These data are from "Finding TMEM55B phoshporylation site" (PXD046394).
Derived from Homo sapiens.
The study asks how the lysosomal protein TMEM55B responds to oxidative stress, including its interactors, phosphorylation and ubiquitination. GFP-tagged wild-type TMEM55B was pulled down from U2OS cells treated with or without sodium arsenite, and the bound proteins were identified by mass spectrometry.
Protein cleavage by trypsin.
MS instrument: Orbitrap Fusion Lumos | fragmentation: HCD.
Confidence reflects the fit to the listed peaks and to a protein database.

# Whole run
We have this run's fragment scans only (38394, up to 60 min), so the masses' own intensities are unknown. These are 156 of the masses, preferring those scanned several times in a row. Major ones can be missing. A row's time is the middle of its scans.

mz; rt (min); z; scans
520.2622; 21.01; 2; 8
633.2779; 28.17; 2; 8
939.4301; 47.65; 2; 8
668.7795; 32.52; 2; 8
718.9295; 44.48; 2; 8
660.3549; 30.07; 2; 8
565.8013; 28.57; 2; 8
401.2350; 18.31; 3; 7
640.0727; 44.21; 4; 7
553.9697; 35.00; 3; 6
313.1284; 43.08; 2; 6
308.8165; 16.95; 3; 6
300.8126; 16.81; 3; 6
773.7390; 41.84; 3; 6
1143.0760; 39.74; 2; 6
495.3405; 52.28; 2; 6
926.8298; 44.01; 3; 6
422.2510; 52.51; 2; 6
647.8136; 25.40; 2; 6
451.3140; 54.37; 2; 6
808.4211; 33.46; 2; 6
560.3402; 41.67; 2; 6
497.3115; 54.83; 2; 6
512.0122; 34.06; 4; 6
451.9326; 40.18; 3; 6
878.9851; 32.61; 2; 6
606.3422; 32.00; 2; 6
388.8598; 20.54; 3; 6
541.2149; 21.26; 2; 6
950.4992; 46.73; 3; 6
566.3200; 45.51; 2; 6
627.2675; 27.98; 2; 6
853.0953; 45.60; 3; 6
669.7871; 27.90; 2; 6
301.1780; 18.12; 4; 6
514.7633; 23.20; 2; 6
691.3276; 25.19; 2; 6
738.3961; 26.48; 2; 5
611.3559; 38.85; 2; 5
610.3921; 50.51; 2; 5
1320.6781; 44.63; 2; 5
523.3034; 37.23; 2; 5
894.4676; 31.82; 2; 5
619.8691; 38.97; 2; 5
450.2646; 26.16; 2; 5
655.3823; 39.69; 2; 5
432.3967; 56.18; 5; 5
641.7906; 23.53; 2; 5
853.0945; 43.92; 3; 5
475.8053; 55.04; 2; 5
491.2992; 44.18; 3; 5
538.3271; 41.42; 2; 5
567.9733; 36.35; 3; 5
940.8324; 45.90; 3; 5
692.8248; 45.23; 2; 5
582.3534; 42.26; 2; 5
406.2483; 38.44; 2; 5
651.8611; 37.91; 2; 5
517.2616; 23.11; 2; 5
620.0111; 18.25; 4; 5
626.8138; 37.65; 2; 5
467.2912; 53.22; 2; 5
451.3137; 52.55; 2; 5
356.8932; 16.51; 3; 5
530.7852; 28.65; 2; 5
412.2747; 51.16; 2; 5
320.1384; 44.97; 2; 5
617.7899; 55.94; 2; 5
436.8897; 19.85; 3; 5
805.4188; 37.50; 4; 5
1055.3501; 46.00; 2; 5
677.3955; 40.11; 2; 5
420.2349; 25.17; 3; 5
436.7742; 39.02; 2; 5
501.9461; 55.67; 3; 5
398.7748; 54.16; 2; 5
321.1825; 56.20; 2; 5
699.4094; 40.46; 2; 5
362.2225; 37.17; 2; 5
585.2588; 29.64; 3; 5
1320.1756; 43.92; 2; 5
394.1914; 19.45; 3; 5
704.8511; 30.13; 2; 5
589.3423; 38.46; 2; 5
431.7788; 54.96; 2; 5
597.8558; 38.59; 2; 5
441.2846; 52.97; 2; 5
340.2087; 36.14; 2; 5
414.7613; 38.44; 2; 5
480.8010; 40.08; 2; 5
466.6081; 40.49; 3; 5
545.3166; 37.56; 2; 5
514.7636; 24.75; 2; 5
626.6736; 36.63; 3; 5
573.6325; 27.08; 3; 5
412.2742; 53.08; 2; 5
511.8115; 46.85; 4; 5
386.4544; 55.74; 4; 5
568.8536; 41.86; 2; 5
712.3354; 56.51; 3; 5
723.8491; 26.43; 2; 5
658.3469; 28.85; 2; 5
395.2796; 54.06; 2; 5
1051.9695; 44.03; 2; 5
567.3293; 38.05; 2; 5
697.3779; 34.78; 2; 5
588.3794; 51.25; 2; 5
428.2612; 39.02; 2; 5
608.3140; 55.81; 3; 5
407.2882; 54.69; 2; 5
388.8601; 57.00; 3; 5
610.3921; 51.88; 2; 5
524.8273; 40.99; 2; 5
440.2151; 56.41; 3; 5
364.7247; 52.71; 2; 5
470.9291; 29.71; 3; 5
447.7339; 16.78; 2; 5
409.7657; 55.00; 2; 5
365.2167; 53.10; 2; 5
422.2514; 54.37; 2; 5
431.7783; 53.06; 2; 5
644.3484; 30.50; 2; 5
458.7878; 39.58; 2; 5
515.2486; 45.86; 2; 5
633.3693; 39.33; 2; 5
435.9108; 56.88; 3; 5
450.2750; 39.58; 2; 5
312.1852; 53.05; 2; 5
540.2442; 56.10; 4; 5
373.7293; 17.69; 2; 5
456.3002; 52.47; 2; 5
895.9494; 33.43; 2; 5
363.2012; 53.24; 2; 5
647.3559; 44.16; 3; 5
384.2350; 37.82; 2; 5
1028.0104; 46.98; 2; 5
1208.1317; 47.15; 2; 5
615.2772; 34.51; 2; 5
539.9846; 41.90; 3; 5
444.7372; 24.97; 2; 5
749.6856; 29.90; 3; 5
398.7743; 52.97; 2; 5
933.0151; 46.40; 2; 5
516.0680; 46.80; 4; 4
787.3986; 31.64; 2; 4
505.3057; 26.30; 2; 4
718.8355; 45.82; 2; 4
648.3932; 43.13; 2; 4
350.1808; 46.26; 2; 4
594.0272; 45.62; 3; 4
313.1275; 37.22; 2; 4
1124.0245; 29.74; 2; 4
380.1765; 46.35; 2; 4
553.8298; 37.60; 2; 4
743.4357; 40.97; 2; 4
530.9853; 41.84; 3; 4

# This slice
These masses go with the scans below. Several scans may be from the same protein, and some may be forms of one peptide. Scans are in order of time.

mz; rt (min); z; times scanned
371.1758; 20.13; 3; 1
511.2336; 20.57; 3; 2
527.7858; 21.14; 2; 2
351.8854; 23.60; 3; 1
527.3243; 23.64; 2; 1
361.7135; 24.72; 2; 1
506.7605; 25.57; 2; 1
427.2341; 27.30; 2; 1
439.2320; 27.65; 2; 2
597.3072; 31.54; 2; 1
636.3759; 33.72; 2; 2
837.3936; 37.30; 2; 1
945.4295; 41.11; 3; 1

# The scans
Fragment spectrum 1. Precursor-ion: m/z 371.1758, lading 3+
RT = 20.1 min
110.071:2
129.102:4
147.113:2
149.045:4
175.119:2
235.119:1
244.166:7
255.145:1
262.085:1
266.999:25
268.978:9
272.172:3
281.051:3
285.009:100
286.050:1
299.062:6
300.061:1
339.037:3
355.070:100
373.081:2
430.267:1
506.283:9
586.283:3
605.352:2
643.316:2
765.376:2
Assigned peaks:
175.119,y1 +R
272.172,y2 +P
506.283,y4 +PH
605.352,y5 +V
765.376,y6 +C(cam)
255.145,y2-NH3
110.071,H immonium
Peptide: MNTC(cam)VPHPR
Estimated confidence: 0.90
Source protein: Condensin-2 complex subunit H2 (NCAPH2, Q6IBW4)

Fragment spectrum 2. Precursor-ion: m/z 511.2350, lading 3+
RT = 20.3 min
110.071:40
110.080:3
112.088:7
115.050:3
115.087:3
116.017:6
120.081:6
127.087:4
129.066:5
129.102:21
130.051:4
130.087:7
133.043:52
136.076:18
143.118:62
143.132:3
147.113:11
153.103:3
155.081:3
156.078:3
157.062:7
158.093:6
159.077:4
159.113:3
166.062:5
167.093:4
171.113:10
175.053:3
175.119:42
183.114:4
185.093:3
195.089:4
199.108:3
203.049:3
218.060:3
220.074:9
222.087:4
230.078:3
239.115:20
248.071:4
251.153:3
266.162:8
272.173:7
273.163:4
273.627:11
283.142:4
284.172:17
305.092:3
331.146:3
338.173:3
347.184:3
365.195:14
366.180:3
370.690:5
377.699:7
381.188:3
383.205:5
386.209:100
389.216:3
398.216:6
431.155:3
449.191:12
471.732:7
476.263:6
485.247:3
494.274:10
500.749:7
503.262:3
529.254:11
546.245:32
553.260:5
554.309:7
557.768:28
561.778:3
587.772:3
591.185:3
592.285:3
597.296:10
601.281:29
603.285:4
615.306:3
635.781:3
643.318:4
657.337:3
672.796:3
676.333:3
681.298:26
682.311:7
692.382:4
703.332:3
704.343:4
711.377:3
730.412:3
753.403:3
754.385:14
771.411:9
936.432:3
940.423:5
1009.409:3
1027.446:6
Assigned peaks:
175.119,y1 +R
389.216,y3 +VD
273.163,y4++ +R
771.411,y6 +PE
386.209,y6++
500.749,y9++ +GGD
529.254,y10++ +G
557.768,y11++ +G
601.281,y12++ +S
681.298,y13++ +C(cam)
171.113,b2 +GI
331.146,b3 +C(cam)
158.093,y1-NH3
657.337,y5-NH3
753.403,y6-H2O
754.385,y6-NH3
377.699,y6-NH3++
592.285,y12-H2O++
153.103,b2-H2O
143.118,a2
115.050,internal-GG
220.074,internal-C(cam)S-CO
230.078,internal-GGD
248.071,internal-C(cam)S
305.092,internal-C(cam)SG
365.195,internal-PER-H2O
383.205,internal-PER
597.296,internal-PERVD
112.088,R-NH3 immonium
133.043,C(cam) immonium
Peptide: GIC(cam)SGGGGDPERVDR
Estimated confidence: 0.99
Source protein: Tumor necrosis factor receptor superfamily member 10B (TNFRSF10B, O14763)

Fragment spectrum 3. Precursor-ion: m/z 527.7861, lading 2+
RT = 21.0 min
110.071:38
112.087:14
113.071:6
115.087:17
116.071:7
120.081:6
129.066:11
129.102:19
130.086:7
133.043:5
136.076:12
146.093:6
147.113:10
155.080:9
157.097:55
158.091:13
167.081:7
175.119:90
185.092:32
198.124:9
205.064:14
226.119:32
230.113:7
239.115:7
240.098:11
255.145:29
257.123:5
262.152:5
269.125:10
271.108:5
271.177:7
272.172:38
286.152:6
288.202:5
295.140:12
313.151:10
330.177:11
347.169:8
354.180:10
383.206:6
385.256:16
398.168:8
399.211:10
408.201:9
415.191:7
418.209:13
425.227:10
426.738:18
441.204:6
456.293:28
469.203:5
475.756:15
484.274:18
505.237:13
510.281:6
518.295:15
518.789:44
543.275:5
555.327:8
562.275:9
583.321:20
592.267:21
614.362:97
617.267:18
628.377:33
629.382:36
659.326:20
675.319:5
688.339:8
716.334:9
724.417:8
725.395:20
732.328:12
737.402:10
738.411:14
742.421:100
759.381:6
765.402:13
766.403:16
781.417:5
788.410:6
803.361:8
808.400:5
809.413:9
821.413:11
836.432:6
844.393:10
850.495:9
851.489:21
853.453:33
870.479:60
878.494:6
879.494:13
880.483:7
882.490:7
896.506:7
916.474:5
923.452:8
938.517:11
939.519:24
Assigned peaks:
175.119,y1 +R
272.172,y2 +P
385.256,y3 +L
456.293,y4 +A
614.362,y6 +SA
742.421,y7 +Q
870.479,y8 +Q
484.274,y9++ +P
185.092,b2 +SP
313.151,b3 +Q
158.091,y1-NH3
255.145,y2-NH3
724.417,y7-H2O
725.395,y7-NH3
853.453,y8-NH3
426.738,y8-H2O++
475.756,y9-NH3++
167.081,b2-H2O
295.140,b3-H2O
157.097,a2
198.124,internal-PQ-CO
226.119,internal-PQ
230.113,internal-SAA
257.123,internal-QQ
354.180,internal-PQQ
415.191,internal-QQSA
112.087,R-NH3 immonium
Peptide: SPQQSAALPR
Estimated confidence: 0.99
Source protein: Condensin-2 complex subunit H2 (NCAPH2, Q6IBW4)

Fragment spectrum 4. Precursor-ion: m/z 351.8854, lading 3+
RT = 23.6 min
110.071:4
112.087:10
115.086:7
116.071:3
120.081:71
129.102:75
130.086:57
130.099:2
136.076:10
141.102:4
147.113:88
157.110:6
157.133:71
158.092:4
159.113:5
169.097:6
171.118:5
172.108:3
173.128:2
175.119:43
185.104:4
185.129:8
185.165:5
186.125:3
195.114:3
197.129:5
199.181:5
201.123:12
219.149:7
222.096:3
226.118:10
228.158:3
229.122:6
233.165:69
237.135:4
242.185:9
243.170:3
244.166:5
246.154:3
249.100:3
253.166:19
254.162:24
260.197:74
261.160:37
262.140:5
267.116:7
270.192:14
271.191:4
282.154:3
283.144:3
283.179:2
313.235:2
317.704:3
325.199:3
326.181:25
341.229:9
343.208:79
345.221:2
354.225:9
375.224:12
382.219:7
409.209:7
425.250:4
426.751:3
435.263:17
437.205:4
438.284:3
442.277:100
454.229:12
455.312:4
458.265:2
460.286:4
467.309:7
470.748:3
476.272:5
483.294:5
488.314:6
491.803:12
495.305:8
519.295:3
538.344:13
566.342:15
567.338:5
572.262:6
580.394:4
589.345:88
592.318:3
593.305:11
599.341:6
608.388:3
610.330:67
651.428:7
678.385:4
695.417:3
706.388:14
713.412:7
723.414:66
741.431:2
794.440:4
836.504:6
Assigned peaks:
147.113,y1 +K
260.197,y2 +L
375.224,y3 +D
488.314,y4 +I
713.412,y6 +PQ
435.263,y7++ +R
491.803,y8++ +I
185.129,b2 +AI
341.229,b3 +R
171.118,b3++
438.284,b4 +P
566.342,b5 +Q
794.440,b7 +ID
129.102,y1-H2O
130.086,y1-NH3
242.185,y2-H2O
243.170,y2-NH3
599.341,y5-NH3
695.417,y6-H2O
426.751,y7-NH3++
483.294,y8-NH3++
157.133,a2
313.235,a3
538.344,a5
382.219,internal-RPQ
454.229,internal-PQID
495.305,internal-IRPQ
112.087,R-NH3 immonium
Peptide: AIRPQIDLK
Estimated confidence: 0.99
Source protein: DNA-dependent protein kinase catalytic subunit (PRKDC, P78527)

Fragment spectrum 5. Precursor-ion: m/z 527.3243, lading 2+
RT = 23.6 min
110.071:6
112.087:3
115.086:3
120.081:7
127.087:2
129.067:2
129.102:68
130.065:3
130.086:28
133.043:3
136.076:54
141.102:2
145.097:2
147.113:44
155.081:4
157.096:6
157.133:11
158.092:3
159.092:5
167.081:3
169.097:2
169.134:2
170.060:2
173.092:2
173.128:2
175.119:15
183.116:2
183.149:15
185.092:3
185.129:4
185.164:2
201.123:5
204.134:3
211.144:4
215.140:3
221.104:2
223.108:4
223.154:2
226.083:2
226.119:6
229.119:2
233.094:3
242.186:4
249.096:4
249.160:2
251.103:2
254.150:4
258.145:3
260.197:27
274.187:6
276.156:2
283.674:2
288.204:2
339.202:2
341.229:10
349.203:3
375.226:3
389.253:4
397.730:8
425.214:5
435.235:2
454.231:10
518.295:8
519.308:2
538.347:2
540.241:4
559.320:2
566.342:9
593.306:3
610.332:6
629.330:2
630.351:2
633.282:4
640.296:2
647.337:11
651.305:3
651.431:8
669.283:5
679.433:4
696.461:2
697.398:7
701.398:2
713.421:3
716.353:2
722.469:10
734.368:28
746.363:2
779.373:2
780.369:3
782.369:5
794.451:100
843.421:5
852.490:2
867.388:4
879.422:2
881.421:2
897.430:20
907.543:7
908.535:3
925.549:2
The same neutral mass as scan 4, at another charge and at about the same time. Shared peaks include scan 4's b2, b3, b5, b7, y1, y2, y3 and y6.
Assigned peaks:
147.113,y1 +K
260.197,y2 +L
375.226,y3 +D
713.421,y6 +PQI
185.129,b2 +AI
341.229,b3 +R
566.342,b5 +PQ
283.674,b5++
794.451,b7 +ID
397.730,b7++
907.543,b8 +L
129.102,y1-H2O
130.086,y1-NH3
242.186,y2-H2O
852.490,y7-NH3
157.133,a2
538.347,a5
339.202,internal-PQI
454.231,internal-PQID
112.087,R-NH3 immonium
Peptide: AIRPQIDLK
Estimated confidence: 0.99
Source protein: DNA-dependent protein kinase catalytic subunit (PRKDC, P78527)
Likely interfering peptide: ATVLEDSYR/2 at m/z 527.26, with b2 173.092, y1 175.119, y3 425.214, y4 540.241, y5 669.283, y6 782.369

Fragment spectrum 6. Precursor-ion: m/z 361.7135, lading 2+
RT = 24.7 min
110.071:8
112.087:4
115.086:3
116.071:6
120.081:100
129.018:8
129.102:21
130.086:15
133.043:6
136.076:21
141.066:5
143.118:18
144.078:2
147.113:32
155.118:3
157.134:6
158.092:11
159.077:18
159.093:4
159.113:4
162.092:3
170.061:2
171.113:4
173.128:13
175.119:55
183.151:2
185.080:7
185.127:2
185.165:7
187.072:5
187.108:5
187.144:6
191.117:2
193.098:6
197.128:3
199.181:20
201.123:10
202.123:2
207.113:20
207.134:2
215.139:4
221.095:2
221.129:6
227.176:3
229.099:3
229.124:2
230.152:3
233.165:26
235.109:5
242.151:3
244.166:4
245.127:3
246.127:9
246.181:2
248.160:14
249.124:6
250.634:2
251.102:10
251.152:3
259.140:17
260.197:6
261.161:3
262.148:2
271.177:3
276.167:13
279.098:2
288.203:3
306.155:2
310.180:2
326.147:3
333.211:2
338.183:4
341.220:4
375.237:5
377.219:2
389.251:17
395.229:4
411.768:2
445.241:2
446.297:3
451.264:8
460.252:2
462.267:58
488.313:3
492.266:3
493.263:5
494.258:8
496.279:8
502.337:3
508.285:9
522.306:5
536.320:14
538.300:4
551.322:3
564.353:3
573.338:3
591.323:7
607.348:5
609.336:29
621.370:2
Assigned peaks:
116.071,y1 +P
215.139,y2 +V
609.336,y6
227.176,b2 +LL
451.264,b4 +SH
508.285,b5 +G
607.348,b6 +V
197.128,y2-H2O
591.323,y6-H2O
199.181,a2
110.071,H immonium
Peptide: LLSHGVP
Estimated confidence: 0.40
Also possible: another sequence or form - 0.60
Source protein: Nuclear pore complex protein Nup160 (NUP160, Q12769), if the peptide is right

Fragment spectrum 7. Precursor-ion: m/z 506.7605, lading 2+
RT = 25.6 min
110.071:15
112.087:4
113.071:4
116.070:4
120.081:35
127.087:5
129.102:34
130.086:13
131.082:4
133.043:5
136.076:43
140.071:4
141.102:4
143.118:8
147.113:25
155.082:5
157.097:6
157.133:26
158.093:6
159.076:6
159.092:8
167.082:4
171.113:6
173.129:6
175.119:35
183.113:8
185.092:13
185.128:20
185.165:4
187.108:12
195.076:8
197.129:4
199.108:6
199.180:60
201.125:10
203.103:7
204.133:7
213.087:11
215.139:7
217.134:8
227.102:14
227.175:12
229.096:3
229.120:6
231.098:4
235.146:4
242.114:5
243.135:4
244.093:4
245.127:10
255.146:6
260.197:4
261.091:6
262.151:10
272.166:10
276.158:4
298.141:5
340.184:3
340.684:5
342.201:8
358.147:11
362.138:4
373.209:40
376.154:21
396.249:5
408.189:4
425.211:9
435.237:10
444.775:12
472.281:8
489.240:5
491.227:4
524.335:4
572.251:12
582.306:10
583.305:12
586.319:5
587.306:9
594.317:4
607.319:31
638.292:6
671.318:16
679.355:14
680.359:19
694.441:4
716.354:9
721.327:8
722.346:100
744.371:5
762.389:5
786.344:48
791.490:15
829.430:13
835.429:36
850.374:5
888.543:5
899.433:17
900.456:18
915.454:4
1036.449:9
Assigned peaks:
175.119,y1 +R
262.151,y2 +S
425.211,y3 +Y
572.251,y4 +M(ox)
671.318,y5 +V
786.344,y6 +D
899.433,y7 +L
227.175,b2 +IL
342.201,b3 +D
158.093,y1-NH3
245.127,y2-NH3
408.189,y3-NH3
607.319,y5-CH4SO
722.346,y6-CH4SO
835.429,y7-CH4SO
199.180,a2
362.138,internal-DVM(ox)
112.087,R-NH3 immonium
136.076,Y immonium
Peptide: ILDVM(ox)YSR
Estimated confidence: 0.99
Source protein: DNA-dependent protein kinase catalytic subunit (PRKDC, P78527)

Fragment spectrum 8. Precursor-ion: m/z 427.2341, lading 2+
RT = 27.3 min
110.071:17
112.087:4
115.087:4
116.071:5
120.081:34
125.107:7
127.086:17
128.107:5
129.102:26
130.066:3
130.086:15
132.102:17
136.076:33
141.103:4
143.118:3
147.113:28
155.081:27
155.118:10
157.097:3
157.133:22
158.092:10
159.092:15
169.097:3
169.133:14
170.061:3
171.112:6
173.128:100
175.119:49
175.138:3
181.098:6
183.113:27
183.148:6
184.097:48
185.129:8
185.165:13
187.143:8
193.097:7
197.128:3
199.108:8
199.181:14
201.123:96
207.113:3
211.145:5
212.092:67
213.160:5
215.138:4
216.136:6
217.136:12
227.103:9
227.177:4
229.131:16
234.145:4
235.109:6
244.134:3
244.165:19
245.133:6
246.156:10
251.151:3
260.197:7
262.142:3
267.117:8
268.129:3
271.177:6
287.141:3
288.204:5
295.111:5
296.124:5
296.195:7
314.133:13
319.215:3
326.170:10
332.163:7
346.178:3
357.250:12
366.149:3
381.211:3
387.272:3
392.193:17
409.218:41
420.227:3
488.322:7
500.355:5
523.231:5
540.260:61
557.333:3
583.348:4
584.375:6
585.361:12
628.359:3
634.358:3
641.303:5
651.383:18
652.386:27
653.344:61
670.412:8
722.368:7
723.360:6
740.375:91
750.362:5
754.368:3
Assigned peaks:
175.119,y1 +R
246.156,y2 +A
409.218,y3 +Y
540.260,y4 +M
653.344,y5 +L
740.375,y6 +S
201.123,b2 +LS
158.092,y1-NH3
229.131,y2-NH3
392.193,y3-NH3
523.231,y4-NH3
722.368,y6-H2O
183.113,b2-H2O
296.195,b3-H2O
173.128,a2
207.113,internal-YA-CO
217.136,internal-LM-CO
235.109,internal-YA
245.133,internal-LM
267.117,internal-MY-CO
295.111,internal-MY
332.163,internal-SLM
366.149,internal-MYA
112.087,R-NH3 immonium
136.076,Y immonium
Peptide: LSLMYAR
Estimated confidence: 0.99
Source protein: DNA-dependent protein kinase catalytic subunit (PRKDC, P78527)

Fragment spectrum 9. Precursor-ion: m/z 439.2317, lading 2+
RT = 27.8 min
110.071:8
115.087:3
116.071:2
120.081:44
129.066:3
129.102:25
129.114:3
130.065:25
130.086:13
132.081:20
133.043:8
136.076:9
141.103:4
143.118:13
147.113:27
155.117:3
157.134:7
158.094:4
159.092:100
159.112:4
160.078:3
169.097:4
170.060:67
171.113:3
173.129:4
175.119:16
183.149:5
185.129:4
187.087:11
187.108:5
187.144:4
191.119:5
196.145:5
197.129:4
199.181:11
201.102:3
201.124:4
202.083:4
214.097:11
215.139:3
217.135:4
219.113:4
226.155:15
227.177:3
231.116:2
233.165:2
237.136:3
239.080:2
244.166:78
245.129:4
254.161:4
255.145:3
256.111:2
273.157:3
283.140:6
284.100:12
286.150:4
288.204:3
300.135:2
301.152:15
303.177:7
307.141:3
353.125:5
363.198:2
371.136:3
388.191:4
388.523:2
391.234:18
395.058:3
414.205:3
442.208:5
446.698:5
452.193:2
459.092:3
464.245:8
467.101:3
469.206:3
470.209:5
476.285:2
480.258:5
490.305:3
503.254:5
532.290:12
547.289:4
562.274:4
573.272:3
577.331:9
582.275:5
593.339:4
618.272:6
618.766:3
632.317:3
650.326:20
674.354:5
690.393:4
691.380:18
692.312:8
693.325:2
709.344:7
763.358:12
Assigned peaks:
147.113,y1 +K
244.166,y2 +P
391.234,y3 +F
490.305,y4 +V
577.331,y5 +S
691.380,y6 +N
129.102,y1-H2O
130.086,y1-NH3
226.155,y2-H2O
674.354,y6-NH3
284.100,b2-NH3
371.136,b3-NH3
470.209,b4-NH3
283.140,internal-NSV-H2O
301.152,internal-NSV
120.081,F immonium
159.092,W immonium
Peptide: WNSVFPK
Estimated confidence: 0.90

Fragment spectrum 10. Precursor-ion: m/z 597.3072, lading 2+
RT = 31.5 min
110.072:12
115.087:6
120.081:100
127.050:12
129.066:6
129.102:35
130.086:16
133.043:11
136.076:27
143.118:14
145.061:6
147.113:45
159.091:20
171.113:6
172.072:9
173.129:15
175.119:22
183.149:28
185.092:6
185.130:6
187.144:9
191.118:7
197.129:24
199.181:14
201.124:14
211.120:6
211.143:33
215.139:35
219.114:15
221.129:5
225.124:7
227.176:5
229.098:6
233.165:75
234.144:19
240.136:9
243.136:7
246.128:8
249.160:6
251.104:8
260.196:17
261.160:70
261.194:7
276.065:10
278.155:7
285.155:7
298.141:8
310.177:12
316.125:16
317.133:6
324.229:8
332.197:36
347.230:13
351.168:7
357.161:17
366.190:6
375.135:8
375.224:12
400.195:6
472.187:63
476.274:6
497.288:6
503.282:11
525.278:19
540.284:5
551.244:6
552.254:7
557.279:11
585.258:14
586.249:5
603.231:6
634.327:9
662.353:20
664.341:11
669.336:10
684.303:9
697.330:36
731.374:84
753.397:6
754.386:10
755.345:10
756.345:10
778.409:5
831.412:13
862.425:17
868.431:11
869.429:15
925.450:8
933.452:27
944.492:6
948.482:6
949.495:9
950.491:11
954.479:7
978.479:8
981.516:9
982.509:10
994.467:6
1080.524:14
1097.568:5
Assigned peaks:
147.113,y1 +K
260.196,y2 +I
375.224,y3 +D
503.282,y4 +Q
634.327,y5 +M
731.374,y6 +P
366.190,y6++
933.452,y8 +AM
1080.524,y9 +F
261.160,b2 +IF
332.197,b3 +A
129.102,y1-H2O
130.086,y1-NH3
233.165,a2
357.161,internal-PMQ
375.135,internal-MQD
472.187,internal-PMQD
120.081,F immonium
Peptide: IFAMPMQDIK
Estimated confidence: 0.99
Source protein: Melanoma antigen preferentially expressed in tumors (PRAME, P78395)
Likely interfering peptide: GDARPAEIDSLWEISK/3 at m/z 596.30, with y2 234.144, y3 347.230, b4 400.195, y4 476.274, y5 662.353, b7 697.330

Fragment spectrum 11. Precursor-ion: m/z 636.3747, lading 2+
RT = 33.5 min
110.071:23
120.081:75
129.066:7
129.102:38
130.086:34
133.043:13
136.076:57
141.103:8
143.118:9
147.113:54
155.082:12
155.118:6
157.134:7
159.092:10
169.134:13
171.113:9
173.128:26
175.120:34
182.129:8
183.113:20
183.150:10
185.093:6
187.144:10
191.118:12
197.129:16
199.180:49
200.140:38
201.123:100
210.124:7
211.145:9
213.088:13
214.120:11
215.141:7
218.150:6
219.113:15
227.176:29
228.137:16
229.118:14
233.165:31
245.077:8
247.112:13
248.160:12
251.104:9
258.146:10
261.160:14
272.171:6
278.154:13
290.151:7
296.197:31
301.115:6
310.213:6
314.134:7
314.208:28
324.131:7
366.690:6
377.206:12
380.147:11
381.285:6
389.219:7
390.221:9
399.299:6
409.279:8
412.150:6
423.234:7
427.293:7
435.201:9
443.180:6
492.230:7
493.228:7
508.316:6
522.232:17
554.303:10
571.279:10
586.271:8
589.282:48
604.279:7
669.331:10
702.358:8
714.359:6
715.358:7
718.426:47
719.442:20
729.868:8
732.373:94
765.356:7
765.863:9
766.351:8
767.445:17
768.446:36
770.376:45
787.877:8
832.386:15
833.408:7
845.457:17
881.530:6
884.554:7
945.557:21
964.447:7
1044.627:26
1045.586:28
Assigned peaks:
147.113,y1 +K
435.201,y3 +C(cam)Q
522.232,y4 +S
732.373,y6 +PL
366.690,y6++
845.457,y7 +L
423.234,y7++
227.176,b2 +LL
314.208,b3 +S
427.293,b4 +L
129.102,y1-H2O
130.086,y1-NH3
258.146,y2-NH3
714.359,y6-H2O
296.197,b3-H2O
409.279,b4-H2O
199.180,a2
399.299,a4
133.043,C(cam) immonium
Peptide: LLSLLPLSC(cam)QK
Estimated confidence: 0.99
Source protein: Sodium-dependent multivitamin transporter (SLC5A6, Q9Y289)

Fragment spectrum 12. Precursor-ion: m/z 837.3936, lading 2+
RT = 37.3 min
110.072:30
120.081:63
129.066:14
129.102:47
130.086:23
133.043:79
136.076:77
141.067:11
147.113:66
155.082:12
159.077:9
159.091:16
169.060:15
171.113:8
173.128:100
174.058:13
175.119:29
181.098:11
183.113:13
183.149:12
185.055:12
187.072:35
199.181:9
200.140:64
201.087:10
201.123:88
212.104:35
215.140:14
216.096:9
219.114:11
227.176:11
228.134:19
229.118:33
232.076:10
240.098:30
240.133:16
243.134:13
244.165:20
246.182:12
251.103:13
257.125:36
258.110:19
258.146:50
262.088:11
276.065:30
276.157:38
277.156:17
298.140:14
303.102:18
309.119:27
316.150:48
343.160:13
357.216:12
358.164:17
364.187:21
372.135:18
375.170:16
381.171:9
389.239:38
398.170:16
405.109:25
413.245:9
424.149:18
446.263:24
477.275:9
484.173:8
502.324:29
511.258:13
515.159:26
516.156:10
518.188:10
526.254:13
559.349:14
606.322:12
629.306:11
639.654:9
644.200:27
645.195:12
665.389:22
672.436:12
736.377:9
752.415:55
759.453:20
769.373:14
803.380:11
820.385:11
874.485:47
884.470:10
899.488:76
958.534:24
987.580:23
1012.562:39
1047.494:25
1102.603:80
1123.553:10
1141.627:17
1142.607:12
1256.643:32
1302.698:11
Assigned peaks:
147.113,y1 +K
276.157,y2 +E
389.239,y3 +I
502.324,y4 +L
665.389,y5 +Y
752.415,y6 +S
899.488,y7 +F
1012.562,y8 +L
1141.627,y9 +E
1256.643,y10 +D
187.072,b2 +EG
258.110,b3 +A
129.102,y1-H2O
130.086,y1-NH3
258.146,y2-H2O
169.060,b2-H2O
240.098,b3-H2O
515.159,b5-H2O
644.200,b6-H2O
159.077,a2
358.164,internal-DEL
364.187,internal-SYL
398.170,internal-FSY
405.109,internal-C(cam)DE
477.275,internal-SYLI
511.258,internal-LFSY
120.081,F immonium
133.043,C(cam) immonium
136.076,Y immonium
Peptide: EGAC(cam)DELFSYLIEK
Estimated confidence: 0.99
Source protein: Melanoma antigen preferentially expressed in tumors (PRAME, P78395)

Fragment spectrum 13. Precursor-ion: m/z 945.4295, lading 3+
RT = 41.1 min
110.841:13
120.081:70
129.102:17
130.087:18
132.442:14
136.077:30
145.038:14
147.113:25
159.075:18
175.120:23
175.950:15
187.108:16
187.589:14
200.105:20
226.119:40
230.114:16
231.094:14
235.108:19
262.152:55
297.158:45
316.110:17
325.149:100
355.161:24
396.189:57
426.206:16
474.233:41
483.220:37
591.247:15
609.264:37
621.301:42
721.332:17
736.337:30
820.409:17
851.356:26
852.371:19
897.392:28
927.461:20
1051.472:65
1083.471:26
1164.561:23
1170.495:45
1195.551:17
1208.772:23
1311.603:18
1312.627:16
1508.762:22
Assigned peaks:
175.120,y1 +R
262.152,y2 +S
474.233,y4 +PD
621.301,y5 +F
736.337,y6 +D
851.356,y7 +D
1051.472,y9 +SL
1164.561,y10 +L
1311.603,y11 +F
325.149,b4
396.189,b5 +A
483.220,b6 +S
609.264,b8-H2O
297.158,a4
159.075,internal-AS
226.119,internal-PQ
355.161,internal-PQE
120.081,F immonium
Peptide: AN(-nh3)GVASSGVPQEAENEFLSLDDFPDSR
Estimated confidence: 0.35
Also possible: another sequence or form - 0.65
Source protein: Condensin-2 complex subunit H2 (NCAPH2, Q6IBW4), if the peptide is right

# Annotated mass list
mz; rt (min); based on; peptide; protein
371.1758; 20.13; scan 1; MNTC(cam)VPHPR; NCAPH2
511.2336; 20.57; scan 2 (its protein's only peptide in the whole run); GIC(cam)SGGGGDPERVDR; TNFRSF10B (rests on one peptide)
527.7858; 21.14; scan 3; SPQQSAALPR; NCAPH2
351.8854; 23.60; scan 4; AIRPQIDLK; PRKDC
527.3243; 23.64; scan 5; AIRPQIDLK; PRKDC
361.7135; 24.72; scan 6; LLSHGVP (only a guess); NUP160, if the peptide is right
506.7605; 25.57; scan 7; ILDVM(ox)YSR; PRKDC
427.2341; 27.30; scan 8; LSLMYAR; PRKDC
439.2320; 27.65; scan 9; WNSVFPK; -
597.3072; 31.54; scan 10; IFAMPMQDIK; PRAME
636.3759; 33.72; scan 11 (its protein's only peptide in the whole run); LLSLLPLSC(cam)QK; SLC5A6 (rests on one peptide)
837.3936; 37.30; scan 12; EGAC(cam)DELFSYLIEK; PRAME
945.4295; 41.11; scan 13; AN(-nh3)GVASSGVPQEAENEFLSLDDFPDSR (only a guess); NCAPH2, if the peptide is right

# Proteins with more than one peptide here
- Scans 1 and 3: 2 peptides of Condensin-2 complex subunit H2 (NCAPH2, Q6IBW4). These scans cover residues 181-189 and 284-293 of its 605 residues. Scan 13 may belong here too.
- Scans 4, 5, 7 and 8: 3 peptides of DNA-dependent protein kinase catalytic subunit (PRKDC, P78527). These scans cover residues 255-263, 1876-1883 and 2739-2745 of its 4128 residues.
- Scans 10 and 12: 2 peptides of Melanoma antigen preferentially expressed in tumors (PRAME, P78395). These scans cover residues 185-198 and 215-224 of its 509 residues.